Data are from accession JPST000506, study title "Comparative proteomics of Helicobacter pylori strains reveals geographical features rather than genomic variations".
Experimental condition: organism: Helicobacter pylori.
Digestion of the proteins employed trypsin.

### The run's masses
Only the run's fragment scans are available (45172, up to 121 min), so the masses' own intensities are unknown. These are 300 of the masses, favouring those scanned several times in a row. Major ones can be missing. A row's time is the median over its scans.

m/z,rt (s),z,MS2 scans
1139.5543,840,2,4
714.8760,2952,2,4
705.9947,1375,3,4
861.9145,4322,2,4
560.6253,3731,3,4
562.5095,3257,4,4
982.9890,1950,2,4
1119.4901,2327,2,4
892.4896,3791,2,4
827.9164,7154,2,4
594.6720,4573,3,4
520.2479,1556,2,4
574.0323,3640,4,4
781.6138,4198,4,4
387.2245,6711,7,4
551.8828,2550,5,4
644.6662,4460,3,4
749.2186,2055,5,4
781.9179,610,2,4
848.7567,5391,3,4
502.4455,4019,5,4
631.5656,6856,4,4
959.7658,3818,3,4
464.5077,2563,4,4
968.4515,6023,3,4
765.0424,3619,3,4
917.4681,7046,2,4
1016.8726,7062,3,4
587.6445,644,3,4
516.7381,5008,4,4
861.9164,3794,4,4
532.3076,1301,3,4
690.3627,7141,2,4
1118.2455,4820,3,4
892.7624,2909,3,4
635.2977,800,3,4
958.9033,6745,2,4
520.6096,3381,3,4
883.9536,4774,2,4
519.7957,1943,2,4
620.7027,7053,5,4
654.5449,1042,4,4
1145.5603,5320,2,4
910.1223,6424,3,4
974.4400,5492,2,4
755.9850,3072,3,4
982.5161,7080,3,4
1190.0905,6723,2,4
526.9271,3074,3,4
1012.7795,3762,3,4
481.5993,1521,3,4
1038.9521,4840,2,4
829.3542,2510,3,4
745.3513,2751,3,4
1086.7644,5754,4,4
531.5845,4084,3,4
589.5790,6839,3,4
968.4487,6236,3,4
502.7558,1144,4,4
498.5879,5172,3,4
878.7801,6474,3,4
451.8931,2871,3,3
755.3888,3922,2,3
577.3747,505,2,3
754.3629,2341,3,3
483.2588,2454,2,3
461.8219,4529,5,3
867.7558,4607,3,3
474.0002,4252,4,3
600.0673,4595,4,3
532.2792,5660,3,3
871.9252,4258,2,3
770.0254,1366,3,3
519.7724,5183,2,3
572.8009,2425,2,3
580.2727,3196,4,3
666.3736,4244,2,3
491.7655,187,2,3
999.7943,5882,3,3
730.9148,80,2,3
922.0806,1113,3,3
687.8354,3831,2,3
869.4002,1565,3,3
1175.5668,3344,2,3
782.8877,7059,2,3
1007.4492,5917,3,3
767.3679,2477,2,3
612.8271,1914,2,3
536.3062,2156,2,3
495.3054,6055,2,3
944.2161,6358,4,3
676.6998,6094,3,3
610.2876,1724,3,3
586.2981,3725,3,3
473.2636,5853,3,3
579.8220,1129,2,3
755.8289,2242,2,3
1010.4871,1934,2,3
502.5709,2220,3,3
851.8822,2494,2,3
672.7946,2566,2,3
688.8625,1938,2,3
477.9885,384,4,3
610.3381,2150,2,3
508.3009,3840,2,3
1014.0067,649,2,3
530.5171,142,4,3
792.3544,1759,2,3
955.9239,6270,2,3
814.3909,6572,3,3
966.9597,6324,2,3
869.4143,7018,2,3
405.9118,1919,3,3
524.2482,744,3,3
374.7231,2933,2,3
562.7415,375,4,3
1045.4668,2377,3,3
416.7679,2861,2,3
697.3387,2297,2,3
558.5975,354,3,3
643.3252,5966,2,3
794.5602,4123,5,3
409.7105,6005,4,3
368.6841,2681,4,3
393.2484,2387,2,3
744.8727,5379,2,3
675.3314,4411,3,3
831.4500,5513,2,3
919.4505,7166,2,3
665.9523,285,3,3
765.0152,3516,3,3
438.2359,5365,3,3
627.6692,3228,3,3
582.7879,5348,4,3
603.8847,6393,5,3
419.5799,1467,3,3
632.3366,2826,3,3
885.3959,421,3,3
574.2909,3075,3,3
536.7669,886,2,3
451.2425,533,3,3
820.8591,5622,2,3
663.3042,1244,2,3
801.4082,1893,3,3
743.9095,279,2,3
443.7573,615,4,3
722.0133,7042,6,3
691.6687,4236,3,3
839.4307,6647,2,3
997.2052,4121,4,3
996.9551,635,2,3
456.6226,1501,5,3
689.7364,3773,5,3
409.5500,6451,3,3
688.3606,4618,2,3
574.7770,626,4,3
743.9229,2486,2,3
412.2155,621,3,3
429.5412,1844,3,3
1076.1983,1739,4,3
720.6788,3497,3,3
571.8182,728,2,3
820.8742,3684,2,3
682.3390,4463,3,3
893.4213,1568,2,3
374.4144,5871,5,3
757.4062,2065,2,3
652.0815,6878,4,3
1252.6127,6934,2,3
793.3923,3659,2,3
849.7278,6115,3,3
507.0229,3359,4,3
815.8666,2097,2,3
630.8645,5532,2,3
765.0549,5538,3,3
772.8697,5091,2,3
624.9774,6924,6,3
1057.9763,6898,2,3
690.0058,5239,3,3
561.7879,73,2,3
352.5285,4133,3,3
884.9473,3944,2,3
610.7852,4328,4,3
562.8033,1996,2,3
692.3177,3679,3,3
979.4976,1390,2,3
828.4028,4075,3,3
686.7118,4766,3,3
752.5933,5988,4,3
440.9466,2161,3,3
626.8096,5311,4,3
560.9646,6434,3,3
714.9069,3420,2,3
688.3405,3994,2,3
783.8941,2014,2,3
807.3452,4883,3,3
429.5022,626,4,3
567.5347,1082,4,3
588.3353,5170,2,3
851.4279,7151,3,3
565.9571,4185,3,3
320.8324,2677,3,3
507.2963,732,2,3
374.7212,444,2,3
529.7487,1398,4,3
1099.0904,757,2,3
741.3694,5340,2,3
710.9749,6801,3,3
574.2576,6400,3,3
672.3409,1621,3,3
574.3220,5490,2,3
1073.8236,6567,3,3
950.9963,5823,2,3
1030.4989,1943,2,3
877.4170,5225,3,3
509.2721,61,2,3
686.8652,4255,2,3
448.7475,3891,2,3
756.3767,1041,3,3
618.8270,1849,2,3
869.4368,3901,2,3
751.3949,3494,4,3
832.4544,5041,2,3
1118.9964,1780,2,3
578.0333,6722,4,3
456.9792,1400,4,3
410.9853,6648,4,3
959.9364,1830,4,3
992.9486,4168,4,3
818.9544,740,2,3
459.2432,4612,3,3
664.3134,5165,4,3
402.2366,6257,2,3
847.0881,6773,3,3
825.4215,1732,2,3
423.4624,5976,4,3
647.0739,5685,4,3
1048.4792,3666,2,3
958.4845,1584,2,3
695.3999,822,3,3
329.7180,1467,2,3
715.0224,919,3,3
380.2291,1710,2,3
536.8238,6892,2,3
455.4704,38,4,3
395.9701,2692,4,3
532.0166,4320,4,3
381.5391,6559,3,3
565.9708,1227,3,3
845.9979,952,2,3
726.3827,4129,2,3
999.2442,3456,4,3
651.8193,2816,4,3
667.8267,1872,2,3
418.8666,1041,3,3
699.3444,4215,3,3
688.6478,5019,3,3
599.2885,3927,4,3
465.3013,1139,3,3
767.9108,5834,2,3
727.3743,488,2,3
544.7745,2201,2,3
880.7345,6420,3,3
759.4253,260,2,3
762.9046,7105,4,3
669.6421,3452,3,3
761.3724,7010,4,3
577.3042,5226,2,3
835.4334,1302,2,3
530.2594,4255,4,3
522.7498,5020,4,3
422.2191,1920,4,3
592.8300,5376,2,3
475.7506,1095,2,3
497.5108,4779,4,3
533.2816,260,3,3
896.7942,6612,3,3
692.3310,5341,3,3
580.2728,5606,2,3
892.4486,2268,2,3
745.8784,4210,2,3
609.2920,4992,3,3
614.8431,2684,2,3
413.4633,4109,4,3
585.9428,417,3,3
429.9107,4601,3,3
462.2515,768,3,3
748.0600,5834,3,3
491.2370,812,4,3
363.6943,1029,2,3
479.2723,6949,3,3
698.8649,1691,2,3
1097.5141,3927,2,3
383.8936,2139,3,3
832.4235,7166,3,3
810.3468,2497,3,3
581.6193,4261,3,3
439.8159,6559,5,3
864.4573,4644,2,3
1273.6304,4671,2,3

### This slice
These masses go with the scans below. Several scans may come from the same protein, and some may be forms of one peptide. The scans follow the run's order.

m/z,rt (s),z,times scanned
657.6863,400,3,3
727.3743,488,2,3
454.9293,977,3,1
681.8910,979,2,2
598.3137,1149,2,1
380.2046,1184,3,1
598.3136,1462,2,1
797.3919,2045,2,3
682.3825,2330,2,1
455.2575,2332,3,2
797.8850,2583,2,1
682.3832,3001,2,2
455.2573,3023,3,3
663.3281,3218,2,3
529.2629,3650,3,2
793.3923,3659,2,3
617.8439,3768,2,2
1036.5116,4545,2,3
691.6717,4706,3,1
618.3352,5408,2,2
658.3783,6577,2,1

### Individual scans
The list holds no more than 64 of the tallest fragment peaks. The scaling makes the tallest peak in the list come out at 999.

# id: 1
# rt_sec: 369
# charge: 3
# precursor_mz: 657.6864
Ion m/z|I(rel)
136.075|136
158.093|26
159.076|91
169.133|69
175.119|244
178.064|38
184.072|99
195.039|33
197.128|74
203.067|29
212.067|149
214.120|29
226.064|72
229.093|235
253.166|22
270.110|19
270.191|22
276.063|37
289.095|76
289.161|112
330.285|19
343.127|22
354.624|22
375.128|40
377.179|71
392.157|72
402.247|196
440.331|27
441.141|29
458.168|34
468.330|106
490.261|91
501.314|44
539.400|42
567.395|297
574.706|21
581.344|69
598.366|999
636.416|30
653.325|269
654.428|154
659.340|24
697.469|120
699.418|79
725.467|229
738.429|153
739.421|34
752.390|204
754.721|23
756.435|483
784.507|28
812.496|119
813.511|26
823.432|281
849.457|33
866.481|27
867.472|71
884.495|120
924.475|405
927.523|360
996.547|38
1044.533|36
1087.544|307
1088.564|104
Putative IDs:
#1 IRVVVSASDC[Carbamidomethyl]QGTPVLNR (0.99)
Annotation: y1-NH3 = 158.093, internal SA = 159.076, internal PV-CO = 169.133, y1 = 175.119, internal PV = 197.128, internal SD = 203.067, b2-NH3 = 253.166, b2 = 270.191, internal DC[Carbamidomethyl] = 276.063, internal C[Carbamidomethyl]Q = 289.095, y2 = 289.161, y3 = 402.247, a4 = 440.331, b4 = 468.330, y4 = 501.314, a5 = 539.400, b5 = 567.395, y5-NH3 = 581.344, y5 = 598.366, b6-H2O = 636.416, b6 = 654.428, a7 = 697.469, y6 = 699.418, b7 = 725.467, y7-H2O = 738.429, y7 = 756.435, a8 = 784.507, b8 = 812.496, y8-H2O = 866.481, y8-NH3 = 867.472, y8 = 884.495, b9 = 927.523, y9 = 1044.533, b10 = 1087.544
Probably co-isolated: NNYTAVYLSDR [z=2] - b2 = 229.093, y3 = 377.179, b3 = 392.157, y4 = 490.261, y5 = 653.325, y6 = 752.390, y7 = 823.432, y8 = 924.475

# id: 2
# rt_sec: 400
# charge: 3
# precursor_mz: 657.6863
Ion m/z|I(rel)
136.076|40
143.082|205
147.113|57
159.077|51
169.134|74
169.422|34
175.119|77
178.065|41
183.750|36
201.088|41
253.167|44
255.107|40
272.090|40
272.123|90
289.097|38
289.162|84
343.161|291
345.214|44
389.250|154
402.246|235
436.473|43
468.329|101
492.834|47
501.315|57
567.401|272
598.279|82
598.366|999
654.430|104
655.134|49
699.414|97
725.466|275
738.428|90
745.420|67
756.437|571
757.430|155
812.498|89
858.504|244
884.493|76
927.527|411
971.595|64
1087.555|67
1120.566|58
Same precursor as scan 1. The peaks in common include that scan's y1, y2, y3, y4, y5, y6, y7 and y8.
Putative IDs:
#1 IRVVVSASDC[Carbamidomethyl]QGTPVLNR (0.99)
Annotation: internal SA = 159.077, y1 = 175.119, b2-NH3 = 253.167, internal C[Carbamidomethyl]Q = 289.097, y2 = 289.162, y3 = 402.246, b4 = 468.329, y4 = 501.315, b5 = 567.401, y5 = 598.366, b6 = 654.430, y6 = 699.414, b7 = 725.466, y7-H2O = 738.428, y7 = 756.437, b8 = 812.498, y8 = 884.493, b9 = 927.527, b10 = 1087.555

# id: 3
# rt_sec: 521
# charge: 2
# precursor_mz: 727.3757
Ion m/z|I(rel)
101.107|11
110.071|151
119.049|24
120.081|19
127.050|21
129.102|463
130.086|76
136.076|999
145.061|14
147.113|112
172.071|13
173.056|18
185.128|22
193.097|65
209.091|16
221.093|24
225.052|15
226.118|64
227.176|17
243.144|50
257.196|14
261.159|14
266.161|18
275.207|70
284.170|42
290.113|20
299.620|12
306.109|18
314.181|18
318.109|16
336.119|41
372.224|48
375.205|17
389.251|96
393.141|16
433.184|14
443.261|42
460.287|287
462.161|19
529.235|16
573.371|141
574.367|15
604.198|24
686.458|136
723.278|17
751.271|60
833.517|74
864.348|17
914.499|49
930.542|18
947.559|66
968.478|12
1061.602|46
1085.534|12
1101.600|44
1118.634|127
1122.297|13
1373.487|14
Putative IDs:
#1 DGYGNNFLIANKK (0.99)
Annotation: imm(K) = 101.107, imm(F) = 120.081, y1-H2O = 129.102, y1-NH3 = 130.086, imm(Y) = 136.076, a2 = 145.061, y1 = 147.113, internal GN = 172.071, b2 = 173.056, internal IA = 185.128, internal GY-CO = 193.097, internal GY = 221.093, internal LI = 227.176, internal NK = 243.144, y2-H2O = 257.196, internal FL = 261.159, y2 = 275.207, internal ANK = 314.181, b3-H2O = 318.109, b3 = 336.119, y3-NH3 = 372.224, internal NFL = 375.205, y3 = 389.251, b4 = 393.141, internal GNNF = 433.184, y4-NH3 = 443.261, y4 = 460.287, y5 = 573.371, b6-NH3 = 604.198, y6 = 686.458, b7-NH3 = 751.271, y7 = 833.517, b8-NH3 = 864.348, y8-NH3 = 930.542, y8 = 947.559, y9 = 1061.602, y10-NH3 = 1101.600, y10 = 1118.634

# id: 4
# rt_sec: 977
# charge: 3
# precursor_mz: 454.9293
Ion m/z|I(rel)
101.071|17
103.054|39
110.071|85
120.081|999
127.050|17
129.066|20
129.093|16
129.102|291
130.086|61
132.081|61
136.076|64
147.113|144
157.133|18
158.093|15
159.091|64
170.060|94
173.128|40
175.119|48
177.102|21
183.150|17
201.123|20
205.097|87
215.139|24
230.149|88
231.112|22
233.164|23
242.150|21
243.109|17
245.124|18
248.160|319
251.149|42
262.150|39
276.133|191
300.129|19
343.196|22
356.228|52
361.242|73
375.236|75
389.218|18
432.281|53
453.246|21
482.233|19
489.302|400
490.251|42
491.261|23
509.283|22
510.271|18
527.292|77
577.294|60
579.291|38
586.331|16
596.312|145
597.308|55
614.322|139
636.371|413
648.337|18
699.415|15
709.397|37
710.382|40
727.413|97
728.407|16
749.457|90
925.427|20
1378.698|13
Putative IDs:
#1 KVGANGSLFGAITK (0.99)
Annotation: internal GA-CO = 101.071, imm(F) = 120.081, internal GA = 129.066, y1-H2O = 129.102, y1-NH3 = 130.086, y1 = 147.113, internal SL-CO = 173.128, internal FG-CO = 177.102, internal SL = 201.123, internal FG = 205.097, internal IT = 215.139, y2-H2O = 230.149, internal GAI = 242.150, internal GAN = 243.109, y2 = 248.160, internal FGA = 276.133, internal GANG = 300.129, internal GAIT = 343.196, b4 = 356.228, y3 = 361.242, y7^2 = 375.236, internal LFGA = 389.218, y4 = 432.281, b5-NH3 = 453.246, y5 = 489.302, b6-H2O = 509.283, b6-NH3 = 510.271, b6 = 527.292, a7 = 586.331, b7-H2O = 596.312, b7 = 614.322, y6 = 636.371, a8 = 699.415, b8-H2O = 709.397, b8-NH3 = 710.382, b8 = 727.413, y7 = 749.457

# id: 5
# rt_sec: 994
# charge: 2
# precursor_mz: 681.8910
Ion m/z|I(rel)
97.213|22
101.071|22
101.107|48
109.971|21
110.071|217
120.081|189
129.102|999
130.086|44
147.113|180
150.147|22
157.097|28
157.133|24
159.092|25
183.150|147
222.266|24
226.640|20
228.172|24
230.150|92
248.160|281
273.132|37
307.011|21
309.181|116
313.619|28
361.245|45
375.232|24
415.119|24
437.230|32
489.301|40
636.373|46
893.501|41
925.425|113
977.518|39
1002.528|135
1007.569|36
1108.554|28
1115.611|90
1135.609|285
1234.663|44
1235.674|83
Same neutral mass as scan 4, in a different charge state and at about the same time. Shared peaks include that scan's y1, y2, y3, y5, y6 and y7^2.
Putative IDs:
#1 KVGANGSLFGAITK (0.99)
Annotation: a1 = 101.107, imm(F) = 120.081, y1-H2O = 129.102, y1-NH3 = 130.086, y1 = 147.113, internal VG = 157.097, b2 = 228.172, y2-H2O = 230.150, y2 = 248.160, y3 = 361.245, y7^2 = 375.232, y5 = 489.301, y6 = 636.373, y9 = 893.501, b11 = 1002.528, y10 = 1007.569, b12 = 1115.611, y12 = 1135.609, y13 = 1234.663

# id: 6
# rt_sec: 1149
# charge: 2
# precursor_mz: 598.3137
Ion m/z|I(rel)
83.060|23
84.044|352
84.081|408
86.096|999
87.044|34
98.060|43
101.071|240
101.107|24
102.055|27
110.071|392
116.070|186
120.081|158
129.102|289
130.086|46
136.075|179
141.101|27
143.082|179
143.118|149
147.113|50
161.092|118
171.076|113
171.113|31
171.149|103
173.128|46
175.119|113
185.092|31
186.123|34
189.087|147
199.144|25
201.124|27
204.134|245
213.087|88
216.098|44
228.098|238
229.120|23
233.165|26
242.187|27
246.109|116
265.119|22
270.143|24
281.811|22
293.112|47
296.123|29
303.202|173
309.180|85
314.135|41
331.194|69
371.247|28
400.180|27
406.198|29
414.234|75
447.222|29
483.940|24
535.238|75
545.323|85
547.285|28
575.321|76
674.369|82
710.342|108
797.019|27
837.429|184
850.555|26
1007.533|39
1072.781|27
Putative IDs:
#1 STGIYEIE[Carbamidomethyl]VK (0.20)
#2 STGIYEIEVK[Carbamidomethyl] (0.15)
Annotation (top candidate): imm(E-H2O) = 84.044, imm(K-NH3) = 84.081, imm(L/I) = 86.096, imm(K) = 101.107, imm(E) = 102.055, y1-H2O = 129.102, y1-NH3 = 130.086, imm(Y) = 136.075, y1 = 147.113, a2 = 161.092, b2-H2O = 171.076, b2 = 189.087, b3-H2O = 228.098, b3 = 246.109, internal IYE = 406.198, y3-H2O = 414.234, y4 = 545.323, y5 = 674.369, y6 = 837.429, y8 = 1007.533

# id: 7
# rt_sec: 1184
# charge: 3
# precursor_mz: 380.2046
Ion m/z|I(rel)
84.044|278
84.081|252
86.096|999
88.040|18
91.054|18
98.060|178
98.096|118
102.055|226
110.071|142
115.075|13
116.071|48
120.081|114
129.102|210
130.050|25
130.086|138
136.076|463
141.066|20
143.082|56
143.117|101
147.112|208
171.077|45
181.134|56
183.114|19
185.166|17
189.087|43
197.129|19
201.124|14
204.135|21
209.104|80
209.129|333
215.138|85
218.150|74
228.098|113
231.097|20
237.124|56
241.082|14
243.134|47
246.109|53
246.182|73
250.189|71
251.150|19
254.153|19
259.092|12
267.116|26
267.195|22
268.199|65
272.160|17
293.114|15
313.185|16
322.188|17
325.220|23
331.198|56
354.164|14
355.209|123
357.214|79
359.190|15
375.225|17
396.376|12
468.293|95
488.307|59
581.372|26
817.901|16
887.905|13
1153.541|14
Putative IDs:
#1 STGIYEIEVK (0.99)
Annotation: imm(E-H2O) = 84.044, imm(K-NH3) = 84.081, imm(L/I) = 86.096, imm(E) = 102.055, y1-H2O = 129.102, y1-NH3 = 130.086, imm(Y) = 136.076, y1 = 147.112, b2-H2O = 171.077, b2 = 189.087, internal EI-CO = 215.138, b3-H2O = 228.098, internal EI = 243.134, b3 = 246.109, y2 = 246.182, internal TGI-H2O = 254.153, internal TGI = 272.160, internal YE = 293.114, a4 = 331.198, y3-H2O = 357.214, b4 = 359.190, y3 = 375.225, y4 = 488.307

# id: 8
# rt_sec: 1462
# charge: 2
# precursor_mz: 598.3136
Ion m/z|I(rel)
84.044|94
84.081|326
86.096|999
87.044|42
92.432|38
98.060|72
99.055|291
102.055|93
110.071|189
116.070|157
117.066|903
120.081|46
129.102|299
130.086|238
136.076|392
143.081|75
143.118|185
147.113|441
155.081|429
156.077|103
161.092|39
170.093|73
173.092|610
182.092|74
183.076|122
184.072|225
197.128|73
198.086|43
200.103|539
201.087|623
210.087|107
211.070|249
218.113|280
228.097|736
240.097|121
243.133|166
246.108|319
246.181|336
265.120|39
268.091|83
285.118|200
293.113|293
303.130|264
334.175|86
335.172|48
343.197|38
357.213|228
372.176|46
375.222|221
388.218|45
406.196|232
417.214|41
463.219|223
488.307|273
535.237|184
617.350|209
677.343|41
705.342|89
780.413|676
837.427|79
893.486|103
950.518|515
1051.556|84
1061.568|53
Relative to scan 7, the neutral mass is about 57.02 Da heavier. The peaks in common include scan 7's y1, y2, y3 and y4. Shifted by that mass: scan 7's b2 to 246.108, b3 to 303.130.
Putative IDs:
#1 [Carbamidomethyl]-STGIYEIEVK (0.85)
Annotation: imm(E-H2O) = 84.044, imm(K-NH3) = 84.081, imm(L/I) = 86.096, imm(E) = 102.055, a1 = 117.066, y1-H2O = 129.102, y1-NH3 = 130.086, imm(Y) = 136.076, y1 = 147.113, a2 = 218.113, b2-H2O = 228.097, internal EI = 243.133, b2 = 246.108, y2 = 246.181, internal YE-CO = 265.120, b3-H2O = 285.118, internal YE = 293.113, b3 = 303.130, internal GIY = 334.175, y3-H2O = 357.213, internal EIE = 372.176, y3 = 375.222, internal IYE = 406.196, internal GIYE = 463.219, y4 = 488.307, internal YEIE = 535.237, y5 = 617.350, y6 = 780.413, y8 = 950.518, y9 = 1051.556

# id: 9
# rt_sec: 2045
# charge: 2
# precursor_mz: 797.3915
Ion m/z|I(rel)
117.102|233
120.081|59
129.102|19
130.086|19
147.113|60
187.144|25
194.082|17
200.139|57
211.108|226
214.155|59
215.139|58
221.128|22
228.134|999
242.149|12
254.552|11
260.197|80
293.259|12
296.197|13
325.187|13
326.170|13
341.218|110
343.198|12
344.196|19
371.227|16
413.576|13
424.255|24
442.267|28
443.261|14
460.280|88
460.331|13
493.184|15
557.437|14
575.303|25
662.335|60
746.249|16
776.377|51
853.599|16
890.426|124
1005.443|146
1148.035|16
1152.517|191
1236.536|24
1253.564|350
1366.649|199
Putative IDs:
#1 VQITFDNNSDAEIK (0.99)
Annotation: imm(F) = 120.081, y1-H2O = 129.102, y1-NH3 = 130.086, y1 = 147.113, internal IT-CO = 187.144, a2 = 200.139, b2-NH3 = 211.108, internal QI-CO = 214.155, internal IT = 215.139, b2 = 228.134, internal QI = 242.149, y2 = 260.197, internal QIT-H2O = 325.187, b3 = 341.218, internal QIT = 343.198, y3-H2O = 371.227, b4-H2O = 424.255, b4 = 442.267, y4 = 460.280, y5 = 575.303, y6 = 662.335, y7 = 776.377, y8 = 890.426, y9 = 1005.443, y10 = 1152.517, y11-NH3 = 1236.536, y11 = 1253.564, y12 = 1366.649

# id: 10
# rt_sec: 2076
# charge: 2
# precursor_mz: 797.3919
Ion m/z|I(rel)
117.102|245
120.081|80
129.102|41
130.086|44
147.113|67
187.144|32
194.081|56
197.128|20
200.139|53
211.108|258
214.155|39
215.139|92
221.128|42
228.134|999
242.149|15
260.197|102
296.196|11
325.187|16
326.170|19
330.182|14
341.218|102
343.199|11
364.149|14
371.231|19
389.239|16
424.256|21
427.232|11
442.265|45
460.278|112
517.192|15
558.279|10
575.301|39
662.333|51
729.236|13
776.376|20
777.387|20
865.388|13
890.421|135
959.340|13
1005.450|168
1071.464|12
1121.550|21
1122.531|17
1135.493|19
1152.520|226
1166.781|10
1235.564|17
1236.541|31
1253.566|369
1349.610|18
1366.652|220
Same precursor as scan 9. Recurring here: scan 9's y5, y6, y7, y8, y9, y10, y11 and y12.
Putative IDs:
#1 VQITFDNNSDAEIK (0.99)
Annotation: imm(F) = 120.081, y1-H2O = 129.102, y1-NH3 = 130.086, y1 = 147.113, internal IT-CO = 187.144, internal IT-H2O = 197.128, a2 = 200.139, b2-NH3 = 211.108, internal QI-CO = 214.155, internal IT = 215.139, b2 = 228.134, internal QI = 242.149, y2 = 260.197, internal QIT-H2O = 325.187, b3 = 341.218, internal QIT = 343.199, internal TFD = 364.149, y3-H2O = 371.231, y3 = 389.239, b4-H2O = 424.256, b4 = 442.265, y4 = 460.278, y5-NH3 = 558.279, y5 = 575.301, y6 = 662.333, y7 = 776.376, y8 = 890.421, y9 = 1005.450, y10-NH3 = 1135.493, y10 = 1152.520, y11-H2O = 1235.564, y11-NH3 = 1236.541, y11 = 1253.566, y12-NH3 = 1349.610, y12 = 1366.652

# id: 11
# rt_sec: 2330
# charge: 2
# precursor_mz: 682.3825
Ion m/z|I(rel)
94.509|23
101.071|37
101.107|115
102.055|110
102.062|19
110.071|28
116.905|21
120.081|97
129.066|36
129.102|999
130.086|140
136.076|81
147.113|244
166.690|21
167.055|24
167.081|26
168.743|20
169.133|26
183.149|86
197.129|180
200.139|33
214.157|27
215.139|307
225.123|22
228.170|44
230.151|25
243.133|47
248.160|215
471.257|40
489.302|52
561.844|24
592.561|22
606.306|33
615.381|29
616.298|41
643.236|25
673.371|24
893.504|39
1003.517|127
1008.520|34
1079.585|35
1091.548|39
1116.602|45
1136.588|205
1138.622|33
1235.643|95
Relative to scan 5, the neutral mass is about 0.98 Da heavier. The peaks in common include that scan's b2, y1, y2, y5 and y9. Moved by the same mass: scan 5's b11 to 1003.517, b12 to 1116.602, y12 to 1136.588, y13 to 1235.643.
Putative IDs:
#1 KVGAN[Deamidated]GSLFGAITK (0.99)
Annotation: a1 = 101.107, imm(F) = 120.081, y1-H2O = 129.102, y1-NH3 = 130.086, y1 = 147.113, b2 = 228.170, y2-H2O = 230.151, y2 = 248.160, b5 = 471.257, y5 = 489.302, parent-H2O^2 = 673.371, y9 = 893.504, b11 = 1003.517, y10 = 1008.520, y11 = 1079.585, b12 = 1116.602, y12 = 1136.588, y13 = 1235.643

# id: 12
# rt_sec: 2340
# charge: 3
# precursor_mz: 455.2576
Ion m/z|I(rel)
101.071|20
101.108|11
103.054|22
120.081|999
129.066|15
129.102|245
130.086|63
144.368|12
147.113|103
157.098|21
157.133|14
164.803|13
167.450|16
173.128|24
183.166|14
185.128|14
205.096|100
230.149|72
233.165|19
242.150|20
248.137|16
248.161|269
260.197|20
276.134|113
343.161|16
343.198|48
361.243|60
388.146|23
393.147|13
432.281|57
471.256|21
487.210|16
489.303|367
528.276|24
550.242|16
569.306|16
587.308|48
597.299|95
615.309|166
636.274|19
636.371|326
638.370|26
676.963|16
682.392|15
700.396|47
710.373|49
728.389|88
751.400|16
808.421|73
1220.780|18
The same neutral mass as scan 11, in a different charge state and at about the same time. The peaks in common include that scan's b5, y1, y2 and y5.
Putative IDs:
#1 KVGAN[Deamidated]GSLFGAITK (0.95)
Annotation: internal GA-CO = 101.071, a1 = 101.108, imm(F) = 120.081, internal GA = 129.066, y1-H2O = 129.102, y1-NH3 = 130.086, y1 = 147.113, internal VG = 157.098, internal AI-CO = 157.133, internal AI = 185.128, internal FG = 205.096, y2-H2O = 230.149, internal GAI = 242.150, y2 = 248.161, internal FGA = 276.134, internal VGAN[Deamidated] = 343.161, internal GAIT = 343.198, y3 = 361.243, y4 = 432.281, b5 = 471.256, y5 = 489.303, b6 = 528.276, b7-H2O = 597.299, b7 = 615.309, y6 = 636.371, a8 = 700.396, b8 = 728.389

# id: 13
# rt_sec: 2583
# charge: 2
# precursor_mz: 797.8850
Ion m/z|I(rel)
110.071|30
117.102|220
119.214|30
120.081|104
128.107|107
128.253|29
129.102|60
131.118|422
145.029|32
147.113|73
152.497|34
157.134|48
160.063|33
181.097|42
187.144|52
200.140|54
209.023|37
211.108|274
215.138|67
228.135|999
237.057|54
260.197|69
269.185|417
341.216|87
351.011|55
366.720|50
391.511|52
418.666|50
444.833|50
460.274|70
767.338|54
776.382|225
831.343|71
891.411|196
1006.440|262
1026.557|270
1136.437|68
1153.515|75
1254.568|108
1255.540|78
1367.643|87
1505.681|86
Compared with scan 10, the neutral mass is about 0.99 Da heavier. The peaks in common include scan 10's b2, b3, y1, y2, y4 and y7. Moved by the same mass: that scan's y8 to 891.411, y9 to 1006.440, y10 to 1153.515, y11 to 1254.568, y12 to 1367.643.
Putative IDs:
#1 VQITFDN[Deamidated]NSDAEIK (0.98)
Annotation: imm(F) = 120.081, y1-H2O = 129.102, y1 = 147.113, internal IT-CO = 187.144, a2 = 200.140, b2-NH3 = 211.108, internal IT = 215.138, b2 = 228.135, y2 = 260.197, b3 = 341.216, y4 = 460.274, y7 = 776.382, y8 = 891.411, y9 = 1006.440, y10 = 1153.515, y11 = 1254.568, y12 = 1367.643

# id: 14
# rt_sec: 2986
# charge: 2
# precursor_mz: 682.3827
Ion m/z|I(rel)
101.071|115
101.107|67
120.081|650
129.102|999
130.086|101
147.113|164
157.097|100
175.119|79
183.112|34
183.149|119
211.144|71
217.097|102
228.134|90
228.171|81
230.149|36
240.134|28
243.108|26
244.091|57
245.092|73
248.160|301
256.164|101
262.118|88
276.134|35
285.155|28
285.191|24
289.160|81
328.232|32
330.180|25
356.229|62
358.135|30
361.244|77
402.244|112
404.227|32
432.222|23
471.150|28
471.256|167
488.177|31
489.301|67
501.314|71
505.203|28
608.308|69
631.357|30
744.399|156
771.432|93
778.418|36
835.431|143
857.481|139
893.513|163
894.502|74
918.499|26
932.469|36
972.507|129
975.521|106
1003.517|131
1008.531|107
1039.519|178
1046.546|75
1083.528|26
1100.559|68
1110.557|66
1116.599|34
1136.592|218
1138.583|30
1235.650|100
The same neutral mass as scan 12, at another charge, but 11 min later. Recurring here: scan 12's b5, y1, y2, y3 and y5.
Putative IDs:
#1 KVGAN[Deamidated]GSLFGAITK (0.99)
Annotation: a1 = 101.107, imm(F) = 120.081, y1-H2O = 129.102, y1-NH3 = 130.086, y1 = 147.113, b2-NH3 = 211.144, internal VGA = 228.134, b2 = 228.171, y2-H2O = 230.149, internal GAN[Deamidated] = 244.091, y2 = 248.160, internal FGA = 276.134, b3 = 285.191, a4 = 328.232, b4 = 356.229, y3 = 361.244, b5 = 471.256, y5 = 489.301, y9 = 893.513, a11 = 975.521, b11 = 1003.517, y10 = 1008.531, b12 = 1116.599, y12 = 1136.592, y13 = 1235.650

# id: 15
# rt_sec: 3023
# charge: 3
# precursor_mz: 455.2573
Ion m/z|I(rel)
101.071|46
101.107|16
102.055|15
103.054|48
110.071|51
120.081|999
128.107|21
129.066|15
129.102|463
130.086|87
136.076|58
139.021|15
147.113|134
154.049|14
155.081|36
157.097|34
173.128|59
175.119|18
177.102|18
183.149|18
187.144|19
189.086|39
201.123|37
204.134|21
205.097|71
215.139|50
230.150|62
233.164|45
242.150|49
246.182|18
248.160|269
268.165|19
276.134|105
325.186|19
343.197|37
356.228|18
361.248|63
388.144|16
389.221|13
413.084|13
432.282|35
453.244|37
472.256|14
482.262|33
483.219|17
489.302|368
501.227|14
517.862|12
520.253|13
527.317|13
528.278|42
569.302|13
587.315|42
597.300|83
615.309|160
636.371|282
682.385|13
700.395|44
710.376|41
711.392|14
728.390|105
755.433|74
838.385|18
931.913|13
Same neutral mass as scan 11, in a different charge state, but 12 min later. Recurring here: scan 11's y1, y2 and y5.
Putative IDs:
#1 KVGAN[Deamidated]GSLFGAITK (0.95)
Annotation: internal GA-CO = 101.071, a1 = 101.107, imm(F) = 120.081, internal GA = 129.066, y1-H2O = 129.102, y1-NH3 = 130.086, y1 = 147.113, internal VG = 157.097, internal SL-CO = 173.128, internal FG-CO = 177.102, internal IT-CO = 187.144, internal SL = 201.123, internal FG = 205.097, internal IT = 215.139, y2-H2O = 230.150, internal GAI = 242.150, y2 = 248.160, b3-NH3 = 268.165, internal FGA = 276.134, internal GAIT = 343.197, b4 = 356.228, y3 = 361.248, internal LFGA = 389.221, y4 = 432.282, b5-H2O = 453.244, y5 = 489.302, b6 = 528.278, a7 = 587.315, b7-H2O = 597.300, b7 = 615.309, y6 = 636.371, parent^2 = 682.385, a8 = 700.395, b8-H2O = 710.376, b8 = 728.390

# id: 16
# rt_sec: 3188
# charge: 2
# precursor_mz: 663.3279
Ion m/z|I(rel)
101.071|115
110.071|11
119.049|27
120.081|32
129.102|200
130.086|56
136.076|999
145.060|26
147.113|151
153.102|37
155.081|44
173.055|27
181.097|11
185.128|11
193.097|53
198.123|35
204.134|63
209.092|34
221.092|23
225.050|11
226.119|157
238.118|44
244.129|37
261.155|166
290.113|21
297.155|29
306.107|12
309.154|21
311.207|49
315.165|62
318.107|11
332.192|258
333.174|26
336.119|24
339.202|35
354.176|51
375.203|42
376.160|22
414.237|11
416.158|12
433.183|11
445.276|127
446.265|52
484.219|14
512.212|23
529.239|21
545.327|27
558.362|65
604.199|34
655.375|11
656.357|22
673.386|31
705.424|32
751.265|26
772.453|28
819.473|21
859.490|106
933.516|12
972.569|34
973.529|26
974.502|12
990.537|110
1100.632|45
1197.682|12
Against scan 3, the neutral mass is about 128.10 Da lighter. Recurring here: scan 3's b2, b3 and y1. Shifted by that mass: scan 3's y3 to 261.155 (y2 here), y4 to 332.192 (y3 here), y5 to 445.276 (y4 here), y6 to 558.362 (y5 here), y7 to 705.424 (y6 here).
Putative IDs:
#1 DGYGNNFLIANK (0.99)
Annotation: imm(F) = 120.081, y1-H2O = 129.102, y1-NH3 = 130.086, imm(Y) = 136.076, a2 = 145.060, y1 = 147.113, b2 = 173.055, internal IA = 185.128, internal GY-CO = 193.097, internal GY = 221.092, y2-NH3 = 244.129, y2 = 261.155, y3-NH3 = 315.165, b3-H2O = 318.107, y3 = 332.192, b3 = 336.119, internal NFL = 375.203, internal NNF = 376.160, internal GNNF = 433.183, y4 = 445.276, y5 = 558.362, b6-NH3 = 604.199, y6 = 705.424, b7-NH3 = 751.265, y7 = 819.473, y8 = 933.516, y9 = 990.537

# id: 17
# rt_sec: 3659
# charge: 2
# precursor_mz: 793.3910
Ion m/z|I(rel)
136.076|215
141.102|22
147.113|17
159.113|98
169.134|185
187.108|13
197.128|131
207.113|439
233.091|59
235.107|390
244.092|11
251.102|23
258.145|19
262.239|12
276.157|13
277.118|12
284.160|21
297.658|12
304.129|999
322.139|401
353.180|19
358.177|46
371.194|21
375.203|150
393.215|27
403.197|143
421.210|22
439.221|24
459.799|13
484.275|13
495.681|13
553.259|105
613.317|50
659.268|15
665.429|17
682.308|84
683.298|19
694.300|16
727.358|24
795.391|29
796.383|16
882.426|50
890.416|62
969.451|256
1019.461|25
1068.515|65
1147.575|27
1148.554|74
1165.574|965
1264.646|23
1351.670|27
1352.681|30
Putative IDs:
#1 AYSVPVSSLENYEK (0.99)
Annotation: imm(Y) = 136.076, y1 = 147.113, internal SV-CO = 159.113, internal VP-CO = 169.134, internal SV = 187.108, internal VP = 197.128, a2 = 207.113, internal YS-H2O = 233.091, b2 = 235.107, internal EN = 244.092, internal YS = 251.102, y2-H2O = 258.145, y2 = 276.157, internal SVP = 284.160, b3-H2O = 304.129, b3 = 322.139, internal PVSS = 371.194, a4 = 393.215, b4-H2O = 403.197, b4 = 421.210, y3 = 439.221, internal PVSSL = 484.275, y4 = 553.259, internal PVSSLE = 613.317, y5 = 682.308, y6 = 795.391, y7 = 882.426, y8 = 969.451, y9 = 1068.515, b11 = 1147.575, y10-NH3 = 1148.554, y10 = 1165.574, y11 = 1264.646, y12 = 1351.670, y12 isotope = 1352.681

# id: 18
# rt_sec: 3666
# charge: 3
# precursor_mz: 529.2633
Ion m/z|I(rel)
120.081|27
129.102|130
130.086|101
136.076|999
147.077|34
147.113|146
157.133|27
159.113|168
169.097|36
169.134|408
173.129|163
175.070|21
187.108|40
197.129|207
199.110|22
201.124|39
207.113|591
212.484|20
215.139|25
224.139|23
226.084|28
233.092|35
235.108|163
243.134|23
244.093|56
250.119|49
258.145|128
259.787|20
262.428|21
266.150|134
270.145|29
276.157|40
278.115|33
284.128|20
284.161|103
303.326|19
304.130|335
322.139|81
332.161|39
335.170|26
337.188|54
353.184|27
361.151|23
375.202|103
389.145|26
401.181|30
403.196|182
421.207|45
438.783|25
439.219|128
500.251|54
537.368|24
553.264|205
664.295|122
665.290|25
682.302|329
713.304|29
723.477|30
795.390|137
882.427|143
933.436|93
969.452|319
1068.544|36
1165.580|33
The same neutral mass as scan 17, at another charge and at about the same time. The peaks in common include scan 17's y2, y3, y4, y5, y6, y7, y8 and y10.
Putative IDs:
#1 AYSVPVSSLENYEK (0.99)
Annotation: y1-H2O = 129.102, y1-NH3 = 130.086, imm(Y) = 136.076, internal SS-CO = 147.077, y1 = 147.113, internal SV-CO = 159.113, internal SV-H2O = 169.097, internal VP-CO = 169.134, internal SL-CO = 173.129, internal SS = 175.070, internal SV = 187.108, internal VP = 197.129, internal SL = 201.124, a2 = 207.113, internal LE-CO = 215.139, internal EN-H2O = 226.084, b2 = 235.108, internal LE = 243.134, internal EN = 244.093, internal NY-CO = 250.119, y2-H2O = 258.145, internal SVP-H2O = 266.150, y2 = 276.157, internal NY = 278.115, internal SVP = 284.161, b3-H2O = 304.130, b3 = 322.139, b4-H2O = 403.196, b4 = 421.207, y3 = 439.219, b5-H2O = 500.251, y4 = 553.264, y5-H2O = 664.295, y5-NH3 = 665.290, y5 = 682.302, y6 = 795.390, y7 = 882.427, y8 = 969.452, y10 = 1165.580

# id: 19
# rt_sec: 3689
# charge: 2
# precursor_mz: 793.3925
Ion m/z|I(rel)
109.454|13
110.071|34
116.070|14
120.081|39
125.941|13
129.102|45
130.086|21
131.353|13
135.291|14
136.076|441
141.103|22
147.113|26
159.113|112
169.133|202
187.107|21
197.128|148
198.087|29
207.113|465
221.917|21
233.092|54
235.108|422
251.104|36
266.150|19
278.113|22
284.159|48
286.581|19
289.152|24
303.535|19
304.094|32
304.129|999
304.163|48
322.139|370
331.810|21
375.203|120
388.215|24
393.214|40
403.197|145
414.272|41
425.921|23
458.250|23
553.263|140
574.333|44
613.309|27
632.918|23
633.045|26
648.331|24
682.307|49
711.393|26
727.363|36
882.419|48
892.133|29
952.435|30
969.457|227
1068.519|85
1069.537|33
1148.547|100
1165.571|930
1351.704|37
Same neutral mass as scan 18, at another charge and at about the same time. Recurring here: that scan's b2, b3, y1, y4, y5, y7, y8 and y10.
Putative IDs:
#1 AYSVPVSSLENYEK (0.99)
Annotation: y1-H2O = 129.102, y1-NH3 = 130.086, imm(Y) = 136.076, y1 = 147.113, internal SV-CO = 159.113, internal VP-CO = 169.133, internal SV = 187.107, internal VP = 197.128, a2 = 207.113, internal YS-H2O = 233.092, b2 = 235.108, internal YS = 251.104, internal SVP-H2O = 266.150, internal NY = 278.113, internal SVP = 284.159, b3-H2O = 304.129, b3 = 322.139, b4-H2O = 403.197, y4 = 553.263, y5 = 682.307, y7 = 882.419, y8-NH3 = 952.435, y8 = 969.457, y9 = 1068.519, y10-NH3 = 1148.547, y10 = 1165.571

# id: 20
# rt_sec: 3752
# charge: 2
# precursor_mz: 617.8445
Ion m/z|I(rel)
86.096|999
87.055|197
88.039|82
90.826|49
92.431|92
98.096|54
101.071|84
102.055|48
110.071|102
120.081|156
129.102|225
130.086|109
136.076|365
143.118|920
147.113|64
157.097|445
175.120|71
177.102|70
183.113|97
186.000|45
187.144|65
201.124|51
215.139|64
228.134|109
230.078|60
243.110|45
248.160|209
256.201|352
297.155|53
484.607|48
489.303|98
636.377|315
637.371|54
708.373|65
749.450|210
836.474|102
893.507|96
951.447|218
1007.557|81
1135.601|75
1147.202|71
Relative to scan 4, the neutral mass is about 128.09 Da lighter. Recurring here: scan 4's y1, y2, y5, y6 and y7. Moved by the same mass: that scan's b4 to 228.134 (b3 here).
Putative IDs:
#1 VGANGSLFGAITK (0.99)
Annotation: imm(L/I) = 86.096, imm(N) = 87.055, imm(F) = 120.081, a2 = 129.102, y1-NH3 = 130.086, y1 = 147.113, b2 = 157.097, internal SL-H2O = 183.113, internal IT-CO = 187.144, internal SL = 201.124, internal IT = 215.139, b3 = 228.134, internal GAN = 243.110, y2 = 248.160, y5 = 489.303, y6 = 636.377, y7 = 749.450, y8 = 836.474, y9 = 893.507, y10 = 1007.557, y12 = 1135.601

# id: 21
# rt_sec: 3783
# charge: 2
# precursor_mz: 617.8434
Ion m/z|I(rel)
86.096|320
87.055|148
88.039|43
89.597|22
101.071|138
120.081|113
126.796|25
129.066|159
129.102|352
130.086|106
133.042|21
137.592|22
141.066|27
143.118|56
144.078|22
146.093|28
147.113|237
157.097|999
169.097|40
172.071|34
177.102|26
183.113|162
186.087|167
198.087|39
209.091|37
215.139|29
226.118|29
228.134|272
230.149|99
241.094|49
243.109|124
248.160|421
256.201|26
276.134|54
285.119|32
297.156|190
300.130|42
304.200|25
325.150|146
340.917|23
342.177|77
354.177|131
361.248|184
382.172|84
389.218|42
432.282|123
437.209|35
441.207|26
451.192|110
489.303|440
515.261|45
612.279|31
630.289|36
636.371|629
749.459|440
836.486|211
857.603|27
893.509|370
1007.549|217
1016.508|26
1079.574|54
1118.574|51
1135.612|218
Same precursor as scan 20. Recurring here: scan 20's y2, y5, y6, y7, y8, y9, y10 and y12.
Putative IDs:
#1 VGANGSLFGAITK (0.99)
Annotation: imm(L/I) = 86.096, imm(N) = 87.055, internal GA-CO = 101.071, imm(F) = 120.081, internal GA = 129.066, a2 = 129.102, y1-NH3 = 130.086, internal NG-CO = 144.078, y1 = 147.113, b2 = 157.097, internal NG = 172.071, internal AN = 186.087, internal IT = 215.139, b3 = 228.134, y2-H2O = 230.149, internal GAN = 243.109, y2 = 248.160, internal FGA = 276.134, internal GANG = 300.130, b4-NH3 = 325.150, b4 = 342.177, y3 = 361.248, b5-NH3 = 382.172, internal LFGA = 389.218, y4 = 432.282, y5 = 489.303, y6 = 636.371, y7 = 749.459, y8 = 836.486, y9 = 893.509, y10 = 1007.549, y12-NH3 = 1118.574, y12 = 1135.612

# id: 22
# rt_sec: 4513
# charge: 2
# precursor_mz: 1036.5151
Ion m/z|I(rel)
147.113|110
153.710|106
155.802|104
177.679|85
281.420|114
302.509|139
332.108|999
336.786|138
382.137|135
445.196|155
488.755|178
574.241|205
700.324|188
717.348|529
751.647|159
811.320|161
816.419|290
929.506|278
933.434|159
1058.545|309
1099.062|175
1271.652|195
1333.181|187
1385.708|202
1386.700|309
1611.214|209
Putative IDs:
#1 TDDLELNNVEIVNQEAQK (0.99)
Annotation: y1 = 147.113, b3 = 332.108, b4 = 445.196, b5 = 574.241, y6-NH3 = 700.324, y6 = 717.348, y7 = 816.419, y8 = 929.506, y9 = 1058.545, y11 = 1271.652, y12 = 1385.708, y12 isotope = 1386.700

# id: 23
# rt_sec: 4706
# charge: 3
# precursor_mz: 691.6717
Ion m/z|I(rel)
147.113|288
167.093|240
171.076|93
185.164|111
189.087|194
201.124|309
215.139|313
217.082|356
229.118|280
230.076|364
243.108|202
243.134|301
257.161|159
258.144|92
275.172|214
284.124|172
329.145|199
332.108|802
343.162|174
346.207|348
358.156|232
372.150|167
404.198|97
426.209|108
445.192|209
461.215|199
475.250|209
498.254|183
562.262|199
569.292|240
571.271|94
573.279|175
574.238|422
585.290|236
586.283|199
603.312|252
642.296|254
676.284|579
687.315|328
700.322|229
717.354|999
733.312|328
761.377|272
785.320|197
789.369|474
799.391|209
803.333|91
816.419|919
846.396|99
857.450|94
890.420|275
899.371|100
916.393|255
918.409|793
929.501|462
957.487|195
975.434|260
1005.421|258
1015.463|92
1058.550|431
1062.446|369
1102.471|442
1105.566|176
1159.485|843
Putative IDs:
#1 TDDLELDNVEIVNQEAQK (0.99)
Annotation: y1 = 147.113, a2 = 189.087, internal DL-CO = 201.124, internal LE-CO = 215.139, b2 = 217.082, internal DL = 229.118, internal DN = 230.076, internal NQ = 243.108, internal LE = 243.134, y2-H2O = 257.161, y2-NH3 = 258.144, y2 = 275.172, internal DNV = 329.145, b3 = 332.108, internal LDN = 343.162, y3 = 346.207, internal NQE = 372.150, b4 = 445.192, y4 = 475.250, b5 = 574.238, y5-H2O = 585.290, y5-NH3 = 586.283, y5 = 603.312, b6 = 687.315, y6-NH3 = 700.322, y6 = 717.354, y7-NH3 = 799.391, y7 = 816.419, b8-NH3 = 899.371, b8 = 916.393, y8 = 929.501, b9 = 1015.463, y9 = 1058.550

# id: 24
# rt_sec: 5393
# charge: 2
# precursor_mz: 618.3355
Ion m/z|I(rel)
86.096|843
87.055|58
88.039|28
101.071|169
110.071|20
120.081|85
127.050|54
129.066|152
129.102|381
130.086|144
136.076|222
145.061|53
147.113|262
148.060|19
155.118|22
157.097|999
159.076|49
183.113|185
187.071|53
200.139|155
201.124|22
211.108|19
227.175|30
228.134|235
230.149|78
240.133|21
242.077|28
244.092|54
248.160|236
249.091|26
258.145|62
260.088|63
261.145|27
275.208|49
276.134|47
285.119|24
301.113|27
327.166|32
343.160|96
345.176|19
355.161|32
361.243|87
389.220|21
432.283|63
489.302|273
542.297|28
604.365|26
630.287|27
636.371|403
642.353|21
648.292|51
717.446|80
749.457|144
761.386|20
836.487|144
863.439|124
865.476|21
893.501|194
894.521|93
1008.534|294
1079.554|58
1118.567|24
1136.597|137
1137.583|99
Relative to scan 20, the neutral mass is about 0.98 Da heavier. Shared peaks include scan 20's b3, y1, y2, y5, y6, y7, y8 and y9. Moved by the same mass: that scan's y10 to 1008.534, y12 to 1136.597.
Putative IDs:
#1 VGAN[Deamidated]GSLFGAITK (0.99)
Annotation: imm(L/I) = 86.096, internal GA-CO = 101.071, imm(F) = 120.081, internal GS-H2O = 127.050, internal GA = 129.066, a2 = 129.102, y1-NH3 = 130.086, internal GS = 145.061, y1 = 147.113, b2 = 157.097, internal AN[Deamidated]-CO = 159.076, internal SL-H2O = 183.113, internal AN[Deamidated] = 187.071, a3 = 200.139, internal SL = 201.124, b3 = 228.134, y2-H2O = 230.149, internal GSL-H2O = 240.133, internal N[Deamidated]GS-H2O = 242.077, internal GAN[Deamidated] = 244.092, y2 = 248.160, internal GSL = 258.145, internal N[Deamidated]GS = 260.088, internal FGA = 276.134, internal GAN[Deamidated]G = 301.113, b4 = 343.160, y3 = 361.243, internal LFGA = 389.220, y4 = 432.283, y5 = 489.302, y6 = 636.371, y7 = 749.457, y8 = 836.487, y9 = 893.501, y10 = 1008.534, y12 = 1136.597

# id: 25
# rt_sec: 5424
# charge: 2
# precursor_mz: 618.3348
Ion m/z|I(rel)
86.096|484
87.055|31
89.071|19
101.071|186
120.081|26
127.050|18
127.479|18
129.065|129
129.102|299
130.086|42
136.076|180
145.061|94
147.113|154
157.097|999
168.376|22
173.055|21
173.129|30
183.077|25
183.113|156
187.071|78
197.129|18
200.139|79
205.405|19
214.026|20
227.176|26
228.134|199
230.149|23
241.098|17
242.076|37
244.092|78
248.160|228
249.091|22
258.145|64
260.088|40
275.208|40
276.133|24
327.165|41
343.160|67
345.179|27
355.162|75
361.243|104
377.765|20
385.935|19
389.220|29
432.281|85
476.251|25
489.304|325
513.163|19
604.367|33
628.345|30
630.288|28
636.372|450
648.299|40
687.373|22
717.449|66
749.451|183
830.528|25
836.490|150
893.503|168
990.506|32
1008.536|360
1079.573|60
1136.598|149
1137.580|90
The same precursor as scan 24. The peaks in common include that scan's y4, y5, y6, y7, y8, y9, y10 and y12.
Putative IDs:
#1 VGAN[Deamidated]GSLFGAITK (0.99)
Annotation: imm(L/I) = 86.096, internal GA-CO = 101.071, imm(F) = 120.081, internal GS-H2O = 127.050, internal GA = 129.065, a2 = 129.102, y1-NH3 = 130.086, internal GS = 145.061, y1 = 147.113, b2 = 157.097, internal N[Deamidated]G = 173.055, internal AN[Deamidated] = 187.071, a3 = 200.139, b3 = 228.134, y2-H2O = 230.149, internal N[Deamidated]GS-H2O = 242.076, internal GAN[Deamidated] = 244.092, y2 = 248.160, internal GSL = 258.145, internal N[Deamidated]GS = 260.088, internal FGA = 276.133, b4 = 343.160, y3 = 361.243, internal LFGA = 389.220, y4 = 432.281, y5 = 489.304, y6 = 636.372, y7 = 749.451, y8 = 836.490, y9 = 893.503, y10 = 1008.536, y11 = 1079.573, y12 = 1136.598

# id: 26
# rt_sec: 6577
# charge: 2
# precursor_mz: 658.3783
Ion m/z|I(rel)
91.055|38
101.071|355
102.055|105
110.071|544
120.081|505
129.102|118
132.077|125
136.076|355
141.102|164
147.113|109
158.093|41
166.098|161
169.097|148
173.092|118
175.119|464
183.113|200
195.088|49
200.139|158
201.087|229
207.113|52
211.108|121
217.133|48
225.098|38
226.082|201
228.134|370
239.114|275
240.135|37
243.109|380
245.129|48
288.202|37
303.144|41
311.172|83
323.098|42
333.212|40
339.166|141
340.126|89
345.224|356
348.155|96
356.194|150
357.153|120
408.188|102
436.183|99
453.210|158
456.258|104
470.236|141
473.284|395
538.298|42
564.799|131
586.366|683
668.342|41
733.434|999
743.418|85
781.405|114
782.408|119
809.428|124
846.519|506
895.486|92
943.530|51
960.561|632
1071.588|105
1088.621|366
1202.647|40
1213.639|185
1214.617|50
Putative IDs:
#1 INQNLFLQGLR (0.99)
Annotation: imm(Q) = 101.071, imm(F) = 120.081, y1-NH3 = 158.093, y1 = 175.119, a2 = 200.139, b2-NH3 = 211.108, b2 = 228.134, internal NQ = 243.109, y2 = 288.202, b3-NH3 = 339.166, y3 = 345.224, b3 = 356.194, internal NQN = 357.153, b4-NH3 = 453.210, y4-NH3 = 456.258, b4 = 470.236, y4 = 473.284, y5 = 586.366, y6 = 733.434, y7 = 846.519, y8-NH3 = 943.530, y8 = 960.561, y9-NH3 = 1071.588, y9 = 1088.621

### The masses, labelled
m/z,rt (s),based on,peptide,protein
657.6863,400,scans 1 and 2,IRVVVSASDC[Carbamidomethyl]QGTPVLNR,Uncharacterized protein (A0A0B2EVQ1)
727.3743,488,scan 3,DGYGNNFLIANKK,a variant or close relative of rplI
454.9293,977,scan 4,KVGANGSLFGAITK,rplI
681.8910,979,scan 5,KVGANGSLFGAITK,rplI
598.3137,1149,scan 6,STGIYEIE[Carbamidomethyl]VK (only a guess),"rplI, if the peptide is right"
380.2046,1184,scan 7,STGIYEIEVK,rplI
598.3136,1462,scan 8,[Carbamidomethyl]-STGIYEIEVK,rplI
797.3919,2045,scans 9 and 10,VQITFDNNSDAEIK,a variant or close relative of Uncharacterized protein (A0A0B2EVQ1)
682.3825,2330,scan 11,KVGAN[Deamidated]GSLFGAITK,rplI
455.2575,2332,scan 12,KVGAN[Deamidated]GSLFGAITK,rplI
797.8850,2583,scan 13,VQITFDN[Deamidated]NSDAEIK,a variant or close relative of Uncharacterized protein (A0A0B2EVQ1)
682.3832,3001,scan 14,KVGAN[Deamidated]GSLFGAITK,rplI
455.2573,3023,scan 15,KVGAN[Deamidated]GSLFGAITK,rplI
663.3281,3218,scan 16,DGYGNNFLIANK,a variant or close relative of rplI
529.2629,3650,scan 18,AYSVPVSSLENYEK,Uncharacterized protein (A0A0B2EVQ1)
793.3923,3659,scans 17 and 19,AYSVPVSSLENYEK,Uncharacterized protein (A0A0B2EVQ1)
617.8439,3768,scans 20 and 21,VGANGSLFGAITK,rplI
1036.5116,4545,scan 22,TDDLELNNVEIVNQEAQK,Uncharacterized protein (A0A0B2EVQ1)
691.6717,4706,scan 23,TDDLELDNVEIVNQEAQK,Uncharacterized protein (A0A0B2EVQ1) (or a close relative)
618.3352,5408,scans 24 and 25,VGAN[Deamidated]GSLFGAITK,rplI
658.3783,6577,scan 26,INQNLFLQGLR,Uncharacterized protein (A0A0B2EVQ1)

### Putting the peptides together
- Scans 1, 2, 9, 10, 13, 17, 18, 19, 22, 23 and 26: 6 peptides of Uncharacterized protein (CV728_00380, A0A0B2EVQ1) or of its close relatives.
- Scans 3, 4, 5, 7, 8, 11, 12, 14, 15, 16, 20, 21, 24 and 25: 5 peptides of Large ribosomal subunit protein bL9 (rplI, P56035) or of its close relatives. Scan 6 may belong here too.